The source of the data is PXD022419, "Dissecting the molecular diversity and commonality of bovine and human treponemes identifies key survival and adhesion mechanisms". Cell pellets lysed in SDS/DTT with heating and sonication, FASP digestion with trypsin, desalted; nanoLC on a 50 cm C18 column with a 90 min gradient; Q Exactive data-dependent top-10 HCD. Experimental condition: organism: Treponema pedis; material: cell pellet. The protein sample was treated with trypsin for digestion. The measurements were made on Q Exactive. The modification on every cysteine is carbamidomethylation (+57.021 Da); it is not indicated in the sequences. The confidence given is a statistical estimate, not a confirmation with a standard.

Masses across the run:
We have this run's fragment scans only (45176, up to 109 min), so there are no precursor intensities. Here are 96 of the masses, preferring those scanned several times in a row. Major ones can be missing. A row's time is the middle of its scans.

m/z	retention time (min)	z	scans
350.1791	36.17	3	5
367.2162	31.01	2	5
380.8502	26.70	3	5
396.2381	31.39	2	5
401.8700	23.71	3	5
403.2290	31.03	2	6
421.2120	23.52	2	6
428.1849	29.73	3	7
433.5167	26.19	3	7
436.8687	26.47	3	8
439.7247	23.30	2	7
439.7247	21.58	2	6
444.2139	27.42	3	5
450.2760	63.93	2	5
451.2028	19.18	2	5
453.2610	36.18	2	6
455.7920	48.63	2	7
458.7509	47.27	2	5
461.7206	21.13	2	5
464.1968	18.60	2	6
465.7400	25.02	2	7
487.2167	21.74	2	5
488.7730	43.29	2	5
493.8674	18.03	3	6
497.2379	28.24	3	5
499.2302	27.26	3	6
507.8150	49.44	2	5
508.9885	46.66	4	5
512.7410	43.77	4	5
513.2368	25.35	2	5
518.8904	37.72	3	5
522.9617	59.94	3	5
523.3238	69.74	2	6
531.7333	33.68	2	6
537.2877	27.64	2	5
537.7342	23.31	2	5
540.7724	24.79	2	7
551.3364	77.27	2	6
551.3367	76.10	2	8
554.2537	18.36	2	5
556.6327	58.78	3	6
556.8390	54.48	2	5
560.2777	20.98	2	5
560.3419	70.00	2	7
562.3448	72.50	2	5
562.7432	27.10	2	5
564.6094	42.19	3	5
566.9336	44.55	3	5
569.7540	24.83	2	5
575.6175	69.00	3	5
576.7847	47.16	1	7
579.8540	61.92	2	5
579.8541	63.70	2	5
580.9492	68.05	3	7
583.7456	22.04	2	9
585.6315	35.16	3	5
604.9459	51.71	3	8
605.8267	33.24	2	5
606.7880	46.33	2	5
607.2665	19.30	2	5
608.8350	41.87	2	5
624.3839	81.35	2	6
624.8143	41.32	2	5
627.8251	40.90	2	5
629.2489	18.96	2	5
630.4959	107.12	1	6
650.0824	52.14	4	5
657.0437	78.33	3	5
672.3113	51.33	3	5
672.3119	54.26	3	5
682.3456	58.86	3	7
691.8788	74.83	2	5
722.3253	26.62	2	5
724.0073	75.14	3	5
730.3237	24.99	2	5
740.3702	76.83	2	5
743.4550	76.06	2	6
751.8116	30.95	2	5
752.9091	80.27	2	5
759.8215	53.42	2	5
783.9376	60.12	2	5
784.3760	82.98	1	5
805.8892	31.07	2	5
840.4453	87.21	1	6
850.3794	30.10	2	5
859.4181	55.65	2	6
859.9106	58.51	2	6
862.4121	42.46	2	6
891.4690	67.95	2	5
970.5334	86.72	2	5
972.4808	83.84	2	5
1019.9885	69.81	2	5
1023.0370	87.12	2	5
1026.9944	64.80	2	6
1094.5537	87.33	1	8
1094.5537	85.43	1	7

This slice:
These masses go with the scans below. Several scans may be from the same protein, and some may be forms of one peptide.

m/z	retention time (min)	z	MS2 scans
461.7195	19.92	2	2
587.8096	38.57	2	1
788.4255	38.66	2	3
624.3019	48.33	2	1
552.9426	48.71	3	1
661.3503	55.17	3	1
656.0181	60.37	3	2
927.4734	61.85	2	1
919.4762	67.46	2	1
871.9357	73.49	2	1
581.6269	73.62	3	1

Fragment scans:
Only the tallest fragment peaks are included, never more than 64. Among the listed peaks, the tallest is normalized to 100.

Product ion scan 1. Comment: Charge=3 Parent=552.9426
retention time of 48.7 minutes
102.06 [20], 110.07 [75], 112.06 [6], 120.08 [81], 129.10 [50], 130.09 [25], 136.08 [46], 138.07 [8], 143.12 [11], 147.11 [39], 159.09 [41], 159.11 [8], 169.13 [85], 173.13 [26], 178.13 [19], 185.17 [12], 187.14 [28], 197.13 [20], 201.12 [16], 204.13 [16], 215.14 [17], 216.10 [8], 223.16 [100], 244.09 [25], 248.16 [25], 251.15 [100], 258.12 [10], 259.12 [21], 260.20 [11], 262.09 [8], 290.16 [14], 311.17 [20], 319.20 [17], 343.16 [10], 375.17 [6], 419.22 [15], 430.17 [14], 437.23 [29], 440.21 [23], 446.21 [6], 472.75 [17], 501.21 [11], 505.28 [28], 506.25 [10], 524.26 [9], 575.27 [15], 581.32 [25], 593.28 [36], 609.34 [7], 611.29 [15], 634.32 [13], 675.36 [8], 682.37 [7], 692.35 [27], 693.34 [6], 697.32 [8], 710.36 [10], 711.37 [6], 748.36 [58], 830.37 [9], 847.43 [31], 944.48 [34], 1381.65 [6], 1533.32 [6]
Sequence: KPVM[+15.9949]GGEDFAWYLK (confidence 90%)
Source protein: M20/M25/M40 family peptidase (TPE_0674, S5ZST7, Treponema pedis)
Fragment annotation:
102.06 [20] [imm. E], 110.07 [75] [n/a], 112.06 [6] [n/a], 120.08 [81] [imm. F], 129.10 [50] [y1-H2O], 130.09 [25] [y1-NH3], 136.08 [46] [imm. Y], 138.07 [8] [n/a], 143.12 [11] [n/a], 147.11 [39] [y1], 159.09 [41] [imm. W], 159.11 [8] [n/a], 169.13 [85] [n/a], 173.13 [26] [n/a], 178.13 [19] [n/a], 185.17 [12] [n/a], 187.14 [28] [n/a], 197.13 [20] [n/a], 201.12 [16] [n/a], 204.13 [16] [n/a], 215.14 [17] [n/a], 216.10 [8] [n/a], 223.16 [100] [n/a], 244.09 [25] [int(GGE)], 248.16 [25] [n/a], 251.15 [100] [n/a], 258.12 [10] [n/a], 259.12 [21] [n/a], 260.20 [11] [y2], 262.09 [8] [int(M[+15.9949]GG)], 290.16 [14] [n/a], 311.17 [20] [n/a], 319.20 [17] [n/a], 343.16 [10] [n/a], 375.17 [6] [n/a], 419.22 [15] [n/a], 430.17 [14] [n/a], 437.23 [29] [n/a], 440.21 [23] [n/a], 446.21 [6] [n/a], 472.75 [17] [n/a], 501.21 [11] [n/a], 505.28 [28] [n/a], 506.25 [10] [n/a], 524.26 [9] [n/a], 575.27 [15] [n/a], 581.32 [25] [n/a], 593.28 [36] [y10 2+], 609.34 [7] [y4], 611.29 [15] [n/a], 634.32 [13] [n/a], 675.36 [8] [n/a], 682.37 [7] [n/a], 692.35 [27] [n/a], 693.34 [6] [n/a], 697.32 [8] [n/a], 710.36 [10] [n/a], 711.37 [6] [n/a], 748.36 [58] [n/a], 830.37 [9] [b8], 847.43 [31] [n/a], 944.48 [34] [n/a], 1381.65 [6] [n/a], 1533.32 [6] [n/a]

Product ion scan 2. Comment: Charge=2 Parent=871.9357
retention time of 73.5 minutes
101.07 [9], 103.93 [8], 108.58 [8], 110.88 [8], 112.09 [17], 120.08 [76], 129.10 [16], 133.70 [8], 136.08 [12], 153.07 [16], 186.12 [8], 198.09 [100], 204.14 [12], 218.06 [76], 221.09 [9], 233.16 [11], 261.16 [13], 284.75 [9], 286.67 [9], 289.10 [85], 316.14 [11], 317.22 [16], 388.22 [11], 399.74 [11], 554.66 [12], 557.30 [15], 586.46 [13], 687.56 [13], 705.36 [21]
Sequence: GCALFVNYIMQELGK (confidence 90%)
Source protein: M20/M25/M40 family peptidase (TPE_0674, S5ZST7, Treponema pedis)
Fragment annotation:
101.07 [9] [imm. Q], 103.93 [8] [n/a], 108.58 [8] [n/a], 110.88 [8] [n/a], 112.09 [17] [n/a], 120.08 [76] [imm. F], 129.10 [16] [y1-H2O], 133.70 [8] [n/a], 136.08 [12] [imm. Y], 153.07 [16] [n/a], 186.12 [8] [y2-H2O], 198.09 [100] [n/a], 204.14 [12] [y2], 218.06 [76] [b2], 221.09 [9] [n/a], 233.16 [11] [int(LF-CO)], 261.16 [13] [int(LF)], 284.75 [9] [n/a], 286.67 [9] [n/a], 289.10 [85] [b3], 316.14 [11] [n/a], 317.22 [16] [y3], 388.22 [11] [n/a], 399.74 [11] [n/a], 554.66 [12] [n/a], 557.30 [15] [n/a], 586.46 [13] [n/a], 687.56 [13] [n/a], 705.36 [21] [y6]

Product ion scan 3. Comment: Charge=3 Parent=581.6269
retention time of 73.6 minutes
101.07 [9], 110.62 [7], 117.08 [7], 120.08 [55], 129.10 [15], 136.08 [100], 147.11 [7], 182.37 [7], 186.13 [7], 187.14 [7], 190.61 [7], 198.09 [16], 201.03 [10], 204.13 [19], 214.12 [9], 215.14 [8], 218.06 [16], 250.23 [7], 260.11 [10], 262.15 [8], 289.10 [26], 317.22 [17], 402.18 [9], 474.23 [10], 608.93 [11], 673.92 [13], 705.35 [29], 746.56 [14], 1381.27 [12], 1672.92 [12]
The same neutral mass as scan 2, at another charge and at about the same time. The peaks in common include that scan's b2, b3, y2, y3 and y6.
Sequence: GCALFVNYIMQELGK (confidence 99%)
Source protein: M20/M25/M40 family peptidase (TPE_0674, S5ZST7, Treponema pedis)
Fragment annotation:
101.07 [9] [imm. Q], 110.62 [7] [n/a], 117.08 [7] [n/a], 120.08 [55] [imm. F], 129.10 [15] [y1-H2O], 136.08 [100] [imm. Y], 147.11 [7] [y1], 182.37 [7] [n/a], 186.13 [7] [y2-H2O], 187.14 [7] [n/a], 190.61 [7] [n/a], 198.09 [16] [n/a], 201.03 [10] [n/a], 204.13 [19] [y2], 214.12 [9] [int(VN)], 215.14 [8] [n/a], 218.06 [16] [b2], 250.23 [7] [n/a], 260.11 [10] [int(MQ)], 262.15 [8] [n/a], 289.10 [26] [b3], 317.22 [17] [y3], 402.18 [9] [b4], 474.23 [10] [n/a], 608.93 [11] [n/a], 673.92 [13] [n/a], 705.35 [29] [y6], 746.56 [14] [n/a], 1381.27 [12] [n/a], 1672.92 [12] [n/a]

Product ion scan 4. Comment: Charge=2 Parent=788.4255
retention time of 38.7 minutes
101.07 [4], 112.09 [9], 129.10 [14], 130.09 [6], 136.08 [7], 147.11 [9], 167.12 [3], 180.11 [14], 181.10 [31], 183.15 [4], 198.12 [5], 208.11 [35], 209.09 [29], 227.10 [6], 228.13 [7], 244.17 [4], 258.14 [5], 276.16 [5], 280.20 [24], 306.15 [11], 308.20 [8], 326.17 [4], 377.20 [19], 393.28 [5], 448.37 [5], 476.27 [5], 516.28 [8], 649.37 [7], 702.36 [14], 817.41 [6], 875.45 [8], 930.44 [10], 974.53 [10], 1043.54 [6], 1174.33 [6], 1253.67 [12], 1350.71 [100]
Sequence: QPPPLINNPEVTEK (confidence 99%)
Source protein: M20/M25/M40 family peptidase (TPE_0674, S5ZST7, Treponema pedis)
Fragment annotation:
101.07 [4] [a1], 112.09 [9] [n/a], 129.10 [14] [y1-H2O], 130.09 [6] [y1-NH3], 136.08 [7] [n/a], 147.11 [9] [y1], 167.12 [3] [n/a], 180.11 [14] [n/a], 181.10 [31] [n/a], 183.15 [4] [n/a], 198.12 [5] [a2], 208.11 [35] [b2-H2O], 209.09 [29] [b2-NH3], 227.10 [6] [int(PE)], 228.13 [7] [int(IN)], 244.17 [4] [n/a], 258.14 [5] [y2-H2O], 276.16 [5] [y2], 280.20 [24] [n/a], 306.15 [11] [b3-NH3], 308.20 [8] [int(PPL)], 326.17 [4] [int(PEV)], 377.20 [19] [y3], 393.28 [5] [n/a], 448.37 [5] [n/a], 476.27 [5] [y4], 516.28 [8] [b5-NH3], 649.37 [7] [int(PPLINN)], 702.36 [14] [y6], 817.41 [6] [n/a], 875.45 [8] [n/a], 930.44 [10] [y8], 974.53 [10] [n/a], 1043.54 [6] [y9], 1174.33 [6] [n/a], 1253.67 [12] [y11], 1350.71 [100] [y12]

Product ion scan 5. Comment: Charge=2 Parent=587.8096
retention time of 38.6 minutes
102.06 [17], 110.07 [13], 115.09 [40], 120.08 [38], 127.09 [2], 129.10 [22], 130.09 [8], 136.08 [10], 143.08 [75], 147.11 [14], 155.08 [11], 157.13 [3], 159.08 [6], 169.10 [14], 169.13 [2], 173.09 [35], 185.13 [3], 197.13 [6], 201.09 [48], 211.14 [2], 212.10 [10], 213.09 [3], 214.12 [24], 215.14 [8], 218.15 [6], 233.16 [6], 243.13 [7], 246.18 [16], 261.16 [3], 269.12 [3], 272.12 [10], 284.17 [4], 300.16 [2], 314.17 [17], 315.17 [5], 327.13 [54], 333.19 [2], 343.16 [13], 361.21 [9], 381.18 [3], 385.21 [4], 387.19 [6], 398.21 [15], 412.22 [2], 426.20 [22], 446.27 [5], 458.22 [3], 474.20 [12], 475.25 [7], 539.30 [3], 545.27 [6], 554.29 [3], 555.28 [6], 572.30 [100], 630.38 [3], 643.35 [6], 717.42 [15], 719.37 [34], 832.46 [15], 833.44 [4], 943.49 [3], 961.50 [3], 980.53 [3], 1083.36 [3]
Sequence: AAAELFPNDVK (confidence 99%)
Source protein: M20/M25/M40 family peptidase (TPE_0674, S5ZST7, Treponema pedis)
Fragment annotation:
102.06 [17] [imm. E], 110.07 [13] [n/a], 115.09 [40] [a2], 120.08 [38] [imm. F], 127.09 [2] [n/a], 129.10 [22] [y1-H2O], 130.09 [8] [y1-NH3], 136.08 [10] [n/a], 143.08 [75] [b2], 147.11 [14] [y1], 155.08 [11] [n/a], 157.13 [3] [n/a], 159.08 [6] [n/a], 169.10 [14] [n/a], 169.13 [2] [n/a], 173.09 [35] [int(AE-CO)], 185.13 [3] [n/a], 197.13 [6] [n/a], 201.09 [48] [int(AE)], 211.14 [2] [n/a], 212.10 [10] [int(PN)], 213.09 [3] [n/a], 214.12 [24] [b3], 215.14 [8] [int(EL-CO)], 218.15 [6] [n/a], 233.16 [6] [int(LF-CO)], 243.13 [7] [int(EL)], 246.18 [16] [y2], 261.16 [3] [int(LF)], 269.12 [3] [n/a], 272.12 [10] [int(AAE)], 284.17 [4] [n/a], 300.16 [2] [n/a], 314.17 [17] [int(AEL)], 315.17 [5] [a4], 327.13 [54] [int(PND)], 333.19 [2] [n/a], 343.16 [13] [b4], 361.21 [9] [y3], 381.18 [3] [n/a], 385.21 [4] [int(AAEL)], 387.19 [6] [n/a], 398.21 [15] [n/a], 412.22 [2] [n/a], 426.20 [22] [int(PNDV)], 446.27 [5] [n/a], 458.22 [3] [y4-NH3], 474.20 [12] [int(FPND)], 475.25 [7] [y4], 539.30 [3] [n/a], 545.27 [6] [n/a], 554.29 [3] [y5-H2O], 555.28 [6] [y5-NH3], 572.30 [100] [y5], 630.38 [3] [n/a], 643.35 [6] [n/a], 717.42 [15] [n/a], 719.37 [34] [y6], 832.46 [15] [y7], 833.44 [4] [n/a], 943.49 [3] [y8-H2O], 961.50 [3] [y8], 980.53 [3] [n/a], 1083.36 [3] [n/a]

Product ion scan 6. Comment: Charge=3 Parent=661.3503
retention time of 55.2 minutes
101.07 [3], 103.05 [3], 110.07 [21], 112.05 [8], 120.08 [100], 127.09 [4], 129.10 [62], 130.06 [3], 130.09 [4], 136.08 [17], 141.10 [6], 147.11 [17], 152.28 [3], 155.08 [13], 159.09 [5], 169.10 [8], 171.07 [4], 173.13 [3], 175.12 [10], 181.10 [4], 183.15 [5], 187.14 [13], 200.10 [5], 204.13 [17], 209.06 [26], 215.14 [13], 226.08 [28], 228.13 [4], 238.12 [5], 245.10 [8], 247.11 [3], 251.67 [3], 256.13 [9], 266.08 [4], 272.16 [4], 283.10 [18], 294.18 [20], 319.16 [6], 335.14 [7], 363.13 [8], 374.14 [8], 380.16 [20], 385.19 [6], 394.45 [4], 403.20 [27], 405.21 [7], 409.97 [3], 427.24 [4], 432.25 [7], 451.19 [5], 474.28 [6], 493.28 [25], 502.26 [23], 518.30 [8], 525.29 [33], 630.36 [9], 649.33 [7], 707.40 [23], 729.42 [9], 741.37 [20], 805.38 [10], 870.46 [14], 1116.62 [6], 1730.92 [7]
Sequence: KVPGTFVFLSTPM[+15.9949]EIDGK (confidence 90%)
Source protein: M20/M25/M40 family peptidase (TPE_0674, S5ZST7, Treponema pedis)
Fragment annotation:
101.07 [3] [n/a], 103.05 [3] [n/a], 110.07 [21] [n/a], 112.05 [8] [n/a], 120.08 [100] [imm. F], 127.09 [4] [n/a], 129.10 [62] [y1-H2O], 130.06 [3] [n/a], 130.09 [4] [y1-NH3], 136.08 [17] [n/a], 141.10 [6] [n/a], 147.11 [17] [y1], 152.28 [3] [n/a], 155.08 [13] [n/a], 159.09 [5] [n/a], 169.10 [8] [n/a], 171.07 [4] [n/a], 173.13 [3] [n/a], 175.12 [10] [n/a], 181.10 [4] [n/a], 183.15 [5] [n/a], 187.14 [13] [n/a], 200.10 [5] [n/a], 204.13 [17] [y2], 209.06 [26] [n/a], 215.14 [13] [n/a], 226.08 [28] [n/a], 228.13 [4] [n/a], 238.12 [5] [int(PGT-H2O)], 245.10 [8] [n/a], 247.11 [3] [n/a], 251.67 [3] [n/a], 256.13 [9] [int(PGT)], 266.08 [4] [n/a], 272.16 [4] [n/a], 283.10 [18] [n/a], 294.18 [20] [n/a], 319.16 [6] [y3], 335.14 [7] [n/a], 363.13 [8] [n/a], 374.14 [8] [int(PM[+15.9949]E)], 380.16 [20] [n/a], 385.19 [6] [n/a], 394.45 [4] [n/a], 403.20 [27] [int(PGTF)], 405.21 [7] [n/a], 409.97 [3] [n/a], 427.24 [4] [n/a], 432.25 [7] [y4], 451.19 [5] [n/a], 474.28 [6] [n/a], 493.28 [25] [n/a], 502.26 [23] [int(PGTFV)], 518.30 [8] [n/a], 525.29 [33] [n/a], 630.36 [9] [b6], 649.33 [7] [int(PGTFVF)], 707.40 [23] [n/a], 729.42 [9] [b7], 741.37 [20] [y13-H2O 2+], 805.38 [10] [y7], 870.46 [14] [n/a], 1116.62 [6] [n/a], 1730.92 [7] [n/a]

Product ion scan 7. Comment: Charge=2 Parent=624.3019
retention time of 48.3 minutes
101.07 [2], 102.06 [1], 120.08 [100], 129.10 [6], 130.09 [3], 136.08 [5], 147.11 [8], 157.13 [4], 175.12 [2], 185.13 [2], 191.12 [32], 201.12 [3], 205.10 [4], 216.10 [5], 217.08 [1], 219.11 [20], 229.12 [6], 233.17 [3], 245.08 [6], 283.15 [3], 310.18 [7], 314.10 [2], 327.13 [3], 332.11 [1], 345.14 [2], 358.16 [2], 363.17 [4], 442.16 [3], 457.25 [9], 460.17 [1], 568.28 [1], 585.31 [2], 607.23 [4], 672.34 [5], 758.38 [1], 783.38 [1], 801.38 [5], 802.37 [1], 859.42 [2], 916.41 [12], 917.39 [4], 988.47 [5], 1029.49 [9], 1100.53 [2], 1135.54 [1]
Sequence: FALDESQFYK (confidence 99%)
Source protein: M20/M25/M40 family peptidase (TPE_0674, S5ZST7, Treponema pedis)
Fragment annotation:
101.07 [2] [n/a], 102.06 [1] [imm. E], 120.08 [100] [imm. F], 129.10 [6] [y1-H2O], 130.09 [3] [y1-NH3], 136.08 [5] [imm. Y], 147.11 [8] [y1], 157.13 [4] [int(AL-CO)], 175.12 [2] [n/a], 185.13 [2] [int(AL)], 191.12 [32] [a2], 201.12 [3] [int(LD-CO)], 205.10 [4] [n/a], 216.10 [5] [int(SQ)], 217.08 [1] [int(ES)], 219.11 [20] [b2], 229.12 [6] [int(LD)], 233.17 [3] [n/a], 245.08 [6] [int(DE)], 283.15 [3] [n/a], 310.18 [7] [y2], 314.10 [2] [int(DES-H2O)], 327.13 [3] [int(ESQ-H2O)], 332.11 [1] [int(DES)], 345.14 [2] [int(ESQ)], 358.16 [2] [int(LDE)], 363.17 [4] [int(SQF)], 442.16 [3] [n/a], 457.25 [9] [y3], 460.17 [1] [int(DESQ)], 568.28 [1] [y4-NH3], 585.31 [2] [y4], 607.23 [4] [n/a], 672.34 [5] [y5], 758.38 [1] [n/a], 783.38 [1] [n/a], 801.38 [5] [y6], 802.37 [1] [n/a], 859.42 [2] [n/a], 916.41 [12] [y7], 917.39 [4] [n/a], 988.47 [5] [n/a], 1029.49 [9] [y8], 1100.53 [2] [y9], 1135.54 [1] [n/a]

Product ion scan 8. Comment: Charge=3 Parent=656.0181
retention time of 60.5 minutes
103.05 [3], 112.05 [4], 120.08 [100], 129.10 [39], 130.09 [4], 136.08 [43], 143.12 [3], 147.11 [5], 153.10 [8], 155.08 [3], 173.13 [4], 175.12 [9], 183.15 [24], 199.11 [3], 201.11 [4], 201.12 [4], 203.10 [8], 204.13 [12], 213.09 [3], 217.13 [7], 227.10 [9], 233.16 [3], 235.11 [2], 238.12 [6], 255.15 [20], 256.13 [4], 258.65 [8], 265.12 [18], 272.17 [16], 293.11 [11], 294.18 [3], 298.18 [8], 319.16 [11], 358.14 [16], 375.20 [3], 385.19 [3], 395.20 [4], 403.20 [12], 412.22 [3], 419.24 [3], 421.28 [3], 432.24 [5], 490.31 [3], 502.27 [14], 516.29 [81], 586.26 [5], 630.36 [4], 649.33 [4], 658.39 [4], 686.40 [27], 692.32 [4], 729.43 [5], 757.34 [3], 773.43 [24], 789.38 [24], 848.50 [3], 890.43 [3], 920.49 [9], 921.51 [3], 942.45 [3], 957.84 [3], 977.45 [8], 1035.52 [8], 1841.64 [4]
Compared with scan 6, this peptide measures about 16.00 Da lighter. Recurring here: scan 6's b6, b7, y1, y2, y3 and y4. Moved by the same mass: scan 6's y7 to 789.38.
Sequence: KVPGTFVFLSTPMEIDGK (confidence 99%)
Source protein: M20/M25/M40 family peptidase (TPE_0674, S5ZST7, Treponema pedis)
Fragment annotation:
103.05 [3] [n/a], 112.05 [4] [n/a], 120.08 [100] [imm. F], 129.10 [39] [y1-H2O], 130.09 [4] [y1-NH3], 136.08 [43] [n/a], 143.12 [3] [n/a], 147.11 [5] [y1], 153.10 [8] [n/a], 155.08 [3] [n/a], 173.13 [4] [n/a], 175.12 [9] [n/a], 183.15 [24] [n/a], 199.11 [3] [n/a], 201.11 [4] [n/a], 201.12 [4] [n/a], 203.10 [8] [n/a], 204.13 [12] [y2], 213.09 [3] [n/a], 217.13 [7] [n/a], 227.10 [9] [n/a], 233.16 [3] [n/a], 235.11 [2] [n/a], 238.12 [6] [int(PGT-H2O)], 255.15 [20] [n/a], 256.13 [4] [int(PGT)], 258.65 [8] [n/a], 265.12 [18] [n/a], 272.17 [16] [n/a], 293.11 [11] [n/a], 294.18 [3] [n/a], 298.18 [8] [n/a], 319.16 [11] [y3], 358.14 [16] [int(PME)], 375.20 [3] [n/a], 385.19 [3] [n/a], 395.20 [4] [y7 2+], 403.20 [12] [int(PGTF)], 412.22 [3] [n/a], 419.24 [3] [n/a], 421.28 [3] [n/a], 432.24 [5] [y4], 490.31 [3] [n/a], 502.27 [14] [int(PGTFV)], 516.29 [81] [n/a], 586.26 [5] [int(PMEID)], 630.36 [4] [b6], 649.33 [4] [int(PGTFVF)], 658.39 [4] [n/a], 686.40 [27] [n/a], 692.32 [4] [y6], 729.43 [5] [b7], 757.34 [3] [n/a], 773.43 [24] [n/a], 789.38 [24] [y7], 848.50 [3] [n/a], 890.43 [3] [y8], 920.49 [9] [n/a], 921.51 [3] [n/a], 942.45 [3] [n/a], 957.84 [3] [n/a], 977.45 [8] [y9], 1035.52 [8] [n/a], 1841.64 [4] [n/a]

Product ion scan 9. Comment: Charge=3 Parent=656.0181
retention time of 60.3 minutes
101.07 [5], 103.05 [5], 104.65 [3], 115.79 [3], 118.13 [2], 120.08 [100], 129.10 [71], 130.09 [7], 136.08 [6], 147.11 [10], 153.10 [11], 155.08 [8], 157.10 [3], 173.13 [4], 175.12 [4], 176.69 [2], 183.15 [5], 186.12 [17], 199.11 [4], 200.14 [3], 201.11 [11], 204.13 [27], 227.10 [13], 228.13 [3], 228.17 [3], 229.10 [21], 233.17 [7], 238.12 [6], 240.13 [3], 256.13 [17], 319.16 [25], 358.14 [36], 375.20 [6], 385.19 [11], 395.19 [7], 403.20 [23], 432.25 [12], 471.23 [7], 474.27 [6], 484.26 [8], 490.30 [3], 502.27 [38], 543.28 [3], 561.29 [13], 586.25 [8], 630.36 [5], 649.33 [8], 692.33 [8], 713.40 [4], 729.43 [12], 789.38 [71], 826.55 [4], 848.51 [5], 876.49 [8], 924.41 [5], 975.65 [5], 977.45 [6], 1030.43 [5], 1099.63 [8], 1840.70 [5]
The same precursor as scan 8 and at about the same time. Recurring here: that scan's y1, y2, y3, y4, y6, y7, y7 2+ and y9.
Sequence: KVPGTFVFLSTPMEIDGK (confidence 99%)
Source protein: M20/M25/M40 family peptidase (TPE_0674, S5ZST7, Treponema pedis)
Fragment annotation:
101.07 [5] [n/a], 103.05 [5] [n/a], 104.65 [3] [n/a], 115.79 [3] [n/a], 118.13 [2] [n/a], 120.08 [100] [imm. F], 129.10 [71] [y1-H2O], 130.09 [7] [y1-NH3], 136.08 [6] [n/a], 147.11 [10] [y1], 153.10 [11] [n/a], 155.08 [8] [int(PG)], 157.10 [3] [n/a], 173.13 [4] [n/a], 175.12 [4] [n/a], 176.69 [2] [n/a], 183.15 [5] [n/a], 186.12 [17] [y2-H2O], 199.11 [4] [int(TP)], 200.14 [3] [n/a], 201.11 [11] [int(PM-CO)], 204.13 [27] [y2], 227.10 [13] [n/a], 228.13 [3] [n/a], 228.17 [3] [b2], 229.10 [21] [int(PM)], 233.17 [7] [n/a], 238.12 [6] [int(PGT-H2O)], 240.13 [3] [n/a], 256.13 [17] [int(PGT)], 319.16 [25] [y3], 358.14 [36] [int(PME)], 375.20 [6] [n/a], 385.19 [11] [n/a], 395.19 [7] [y7 2+], 403.20 [23] [int(PGTF)], 432.25 [12] [y4], 471.23 [7] [int(PMEI)], 474.27 [6] [n/a], 484.26 [8] [n/a], 490.30 [3] [n/a], 502.27 [38] [int(PGTFV)], 543.28 [3] [y5-H2O], 561.29 [13] [y5], 586.25 [8] [int(PMEID)], 630.36 [5] [b6], 649.33 [8] [int(PGTFVF)], 692.33 [8] [y6], 713.40 [4] [n/a], 729.43 [12] [b7], 789.38 [71] [y7], 826.55 [4] [n/a], 848.51 [5] [a8], 876.49 [8] [b8], 924.41 [5] [n/a], 975.65 [5] [n/a], 977.45 [6] [y9], 1030.43 [5] [n/a], 1099.63 [8] [n/a], 1840.70 [5] [n/a]

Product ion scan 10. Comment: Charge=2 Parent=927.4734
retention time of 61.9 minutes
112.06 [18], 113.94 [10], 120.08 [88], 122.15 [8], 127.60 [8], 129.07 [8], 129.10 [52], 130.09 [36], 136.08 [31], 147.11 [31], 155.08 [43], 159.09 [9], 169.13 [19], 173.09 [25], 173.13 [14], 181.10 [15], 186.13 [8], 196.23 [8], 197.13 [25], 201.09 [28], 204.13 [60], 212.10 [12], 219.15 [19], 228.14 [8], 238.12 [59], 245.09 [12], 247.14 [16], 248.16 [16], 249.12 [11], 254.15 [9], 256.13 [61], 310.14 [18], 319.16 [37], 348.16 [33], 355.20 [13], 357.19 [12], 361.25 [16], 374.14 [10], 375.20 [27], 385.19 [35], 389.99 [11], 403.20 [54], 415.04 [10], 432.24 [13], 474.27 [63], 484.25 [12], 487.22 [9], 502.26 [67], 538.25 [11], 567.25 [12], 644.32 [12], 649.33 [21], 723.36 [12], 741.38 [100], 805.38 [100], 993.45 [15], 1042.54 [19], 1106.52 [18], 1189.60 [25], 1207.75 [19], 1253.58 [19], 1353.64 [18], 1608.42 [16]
Compared with scan 6, the neutral mass is about 128.10 Da lighter. The peaks in common include scan 6's y1, y2, y3, y4 and y7. Shifted by that mass: that scan's b6 to 502.26 (b5 here).
Sequence: VPGTFVFLSTPM[+15.9949]EIDGK (confidence 99%)
Source protein: M20/M25/M40 family peptidase (TPE_0674, S5ZST7, Treponema pedis)
Fragment annotation:
112.06 [18] [n/a], 113.94 [10] [n/a], 120.08 [88] [imm. F], 122.15 [8] [n/a], 127.60 [8] [n/a], 129.07 [8] [n/a], 129.10 [52] [y1-H2O], 130.09 [36] [y1-NH3], 136.08 [31] [n/a], 147.11 [31] [y1], 155.08 [43] [n/a], 159.09 [9] [n/a], 169.13 [19] [a2], 173.09 [25] [n/a], 173.13 [14] [n/a], 181.10 [15] [n/a], 186.13 [8] [n/a], 196.23 [8] [n/a], 197.13 [25] [b2], 201.09 [28] [n/a], 204.13 [60] [y2], 212.10 [12] [n/a], 219.15 [19] [n/a], 228.14 [8] [n/a], 238.12 [59] [int(PGT-H2O)], 245.09 [12] [n/a], 247.14 [16] [n/a], 248.16 [16] [n/a], 249.12 [11] [n/a], 254.15 [9] [b3], 256.13 [61] [int(PGT)], 310.14 [18] [n/a], 319.16 [37] [y3], 348.16 [33] [n/a], 355.20 [13] [b4], 357.19 [12] [n/a], 361.25 [16] [n/a], 374.14 [10] [int(PM[+15.9949]E)], 375.20 [27] [n/a], 385.19 [35] [n/a], 389.99 [11] [n/a], 403.20 [54] [int(PGTF)], 415.04 [10] [n/a], 432.24 [13] [y4], 474.27 [63] [a5], 484.25 [12] [b5-H2O], 487.22 [9] [n/a], 502.26 [67] [b5], 538.25 [11] [n/a], 567.25 [12] [n/a], 644.32 [12] [y6-CH4SO], 649.33 [21] [int(PGTFVF)], 723.36 [12] [n/a], 741.38 [100] [y13-H2O 2+], 805.38 [100] [y7], 993.45 [15] [y9], 1042.54 [19] [y10-CH4SO], 1106.52 [18] [n/a], 1189.60 [25] [n/a], 1207.75 [19] [n/a], 1253.58 [19] [n/a], 1353.64 [18] [n/a], 1608.42 [16] [n/a]

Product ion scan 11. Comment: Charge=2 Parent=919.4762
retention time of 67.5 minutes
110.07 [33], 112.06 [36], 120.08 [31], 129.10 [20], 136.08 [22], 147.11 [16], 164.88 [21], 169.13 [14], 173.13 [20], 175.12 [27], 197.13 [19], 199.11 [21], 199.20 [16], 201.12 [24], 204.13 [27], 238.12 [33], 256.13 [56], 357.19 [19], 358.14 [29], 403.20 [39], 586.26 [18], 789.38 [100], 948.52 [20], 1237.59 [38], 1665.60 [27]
Relative to scan 10, the neutral mass is about 15.99 Da lighter. Shared peaks include that scan's b2, y1 and y2. Moved by the same mass: scan 10's y7 to 789.38.
Sequence: VPGTFVFLSTPMEIDGK (confidence 90%)
Source protein: M20/M25/M40 family peptidase (TPE_0674, S5ZST7, Treponema pedis)
Fragment annotation:
110.07 [33] [n/a], 112.06 [36] [n/a], 120.08 [31] [imm. F], 129.10 [20] [y1-H2O], 136.08 [22] [n/a], 147.11 [16] [y1], 164.88 [21] [n/a], 169.13 [14] [a2], 173.13 [20] [n/a], 175.12 [27] [n/a], 197.13 [19] [b2], 199.11 [21] [n/a], 199.20 [16] [n/a], 201.12 [24] [n/a], 204.13 [27] [y2], 238.12 [33] [int(PGT-H2O)], 256.13 [56] [int(PGT)], 357.19 [19] [n/a], 358.14 [29] [int(PME)], 403.20 [39] [int(PGTF)], 586.26 [18] [int(PMEID)], 789.38 [100] [y7], 948.52 [20] [b9], 1237.59 [38] [n/a], 1665.60 [27] [n/a]

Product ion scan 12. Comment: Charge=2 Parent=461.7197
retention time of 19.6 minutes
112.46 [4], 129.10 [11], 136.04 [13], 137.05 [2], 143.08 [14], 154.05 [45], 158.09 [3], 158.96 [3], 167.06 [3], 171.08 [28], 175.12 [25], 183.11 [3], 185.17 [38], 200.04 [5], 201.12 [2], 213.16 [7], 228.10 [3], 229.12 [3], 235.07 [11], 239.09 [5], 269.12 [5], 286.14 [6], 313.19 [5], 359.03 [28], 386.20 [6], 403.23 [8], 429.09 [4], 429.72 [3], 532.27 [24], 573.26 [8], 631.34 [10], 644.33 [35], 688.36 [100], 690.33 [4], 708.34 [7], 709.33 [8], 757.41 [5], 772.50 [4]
Sequence: SM[+15.9949]GVEVER (confidence 99%)
Source protein: Large ribosomal subunit protein uL11 (rplK, A0AA87NRU7, Treponema medium)
Fragment annotation:
112.46 [4] [n/a], 129.10 [11] [n/a], 136.04 [13] [n/a], 137.05 [2] [n/a], 143.08 [14] [n/a], 154.05 [45] [n/a], 158.09 [3] [y1-NH3], 158.96 [3] [n/a], 167.06 [3] [n/a], 171.08 [28] [b2-CH4SO], 175.12 [25] [y1], 183.11 [3] [n/a], 185.17 [38] [n/a], 200.04 [5] [n/a], 201.12 [2] [n/a], 213.16 [7] [n/a], 228.10 [3] [b3-CH4SO], 229.12 [3] [n/a], 235.07 [11] [b2], 239.09 [5] [n/a], 269.12 [5] [n/a], 286.14 [6] [int(GVE)], 313.19 [5] [n/a], 359.03 [28] [n/a], 386.20 [6] [y3-NH3], 403.23 [8] [y3], 429.09 [4] [n/a], 429.72 [3] [prec-CH4SO 2+], 532.27 [24] [y4], 573.26 [8] [n/a], 631.34 [10] [y5], 644.33 [35] [n/a], 688.36 [100] [y6], 690.33 [4] [n/a], 708.34 [7] [n/a], 709.33 [8] [n/a], 757.41 [5] [n/a], 772.50 [4] [n/a]

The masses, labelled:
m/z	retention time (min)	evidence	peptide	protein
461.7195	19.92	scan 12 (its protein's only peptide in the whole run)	SM[+15.9949]GVEVER	rplK (rests on one peptide)
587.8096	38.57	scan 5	AAAELFPNDVK	M20/M25/M40 family peptidase (S5ZST7)
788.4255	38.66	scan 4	QPPPLINNPEVTEK	M20/M25/M40 family peptidase (S5ZST7)
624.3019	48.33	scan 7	FALDESQFYK	M20/M25/M40 family peptidase (S5ZST7)
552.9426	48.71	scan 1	KPVM[+15.9949]GGEDFAWYLK	M20/M25/M40 family peptidase (S5ZST7)
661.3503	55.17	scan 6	KVPGTFVFLSTPM[+15.9949]EIDGK	M20/M25/M40 family peptidase (S5ZST7)
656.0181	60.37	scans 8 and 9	KVPGTFVFLSTPMEIDGK	M20/M25/M40 family peptidase (S5ZST7)
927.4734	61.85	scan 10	VPGTFVFLSTPM[+15.9949]EIDGK	M20/M25/M40 family peptidase (S5ZST7)
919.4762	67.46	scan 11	VPGTFVFLSTPMEIDGK	M20/M25/M40 family peptidase (S5ZST7)
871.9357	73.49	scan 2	GCALFVNYIMQELGK	M20/M25/M40 family peptidase (S5ZST7)
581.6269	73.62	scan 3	GCALFVNYIMQELGK	M20/M25/M40 family peptidase (S5ZST7)

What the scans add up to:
- Scans 1, 2, 3, 4, 5, 6, 7, 8, 9, 10 and 11: 7 peptides of M20/M25/M40 family peptidase (TPE_0674, S5ZST7, Treponema pedis). These scans cover residues 295-308, 312-322, 326-357 and 366-390 of its 390 residues.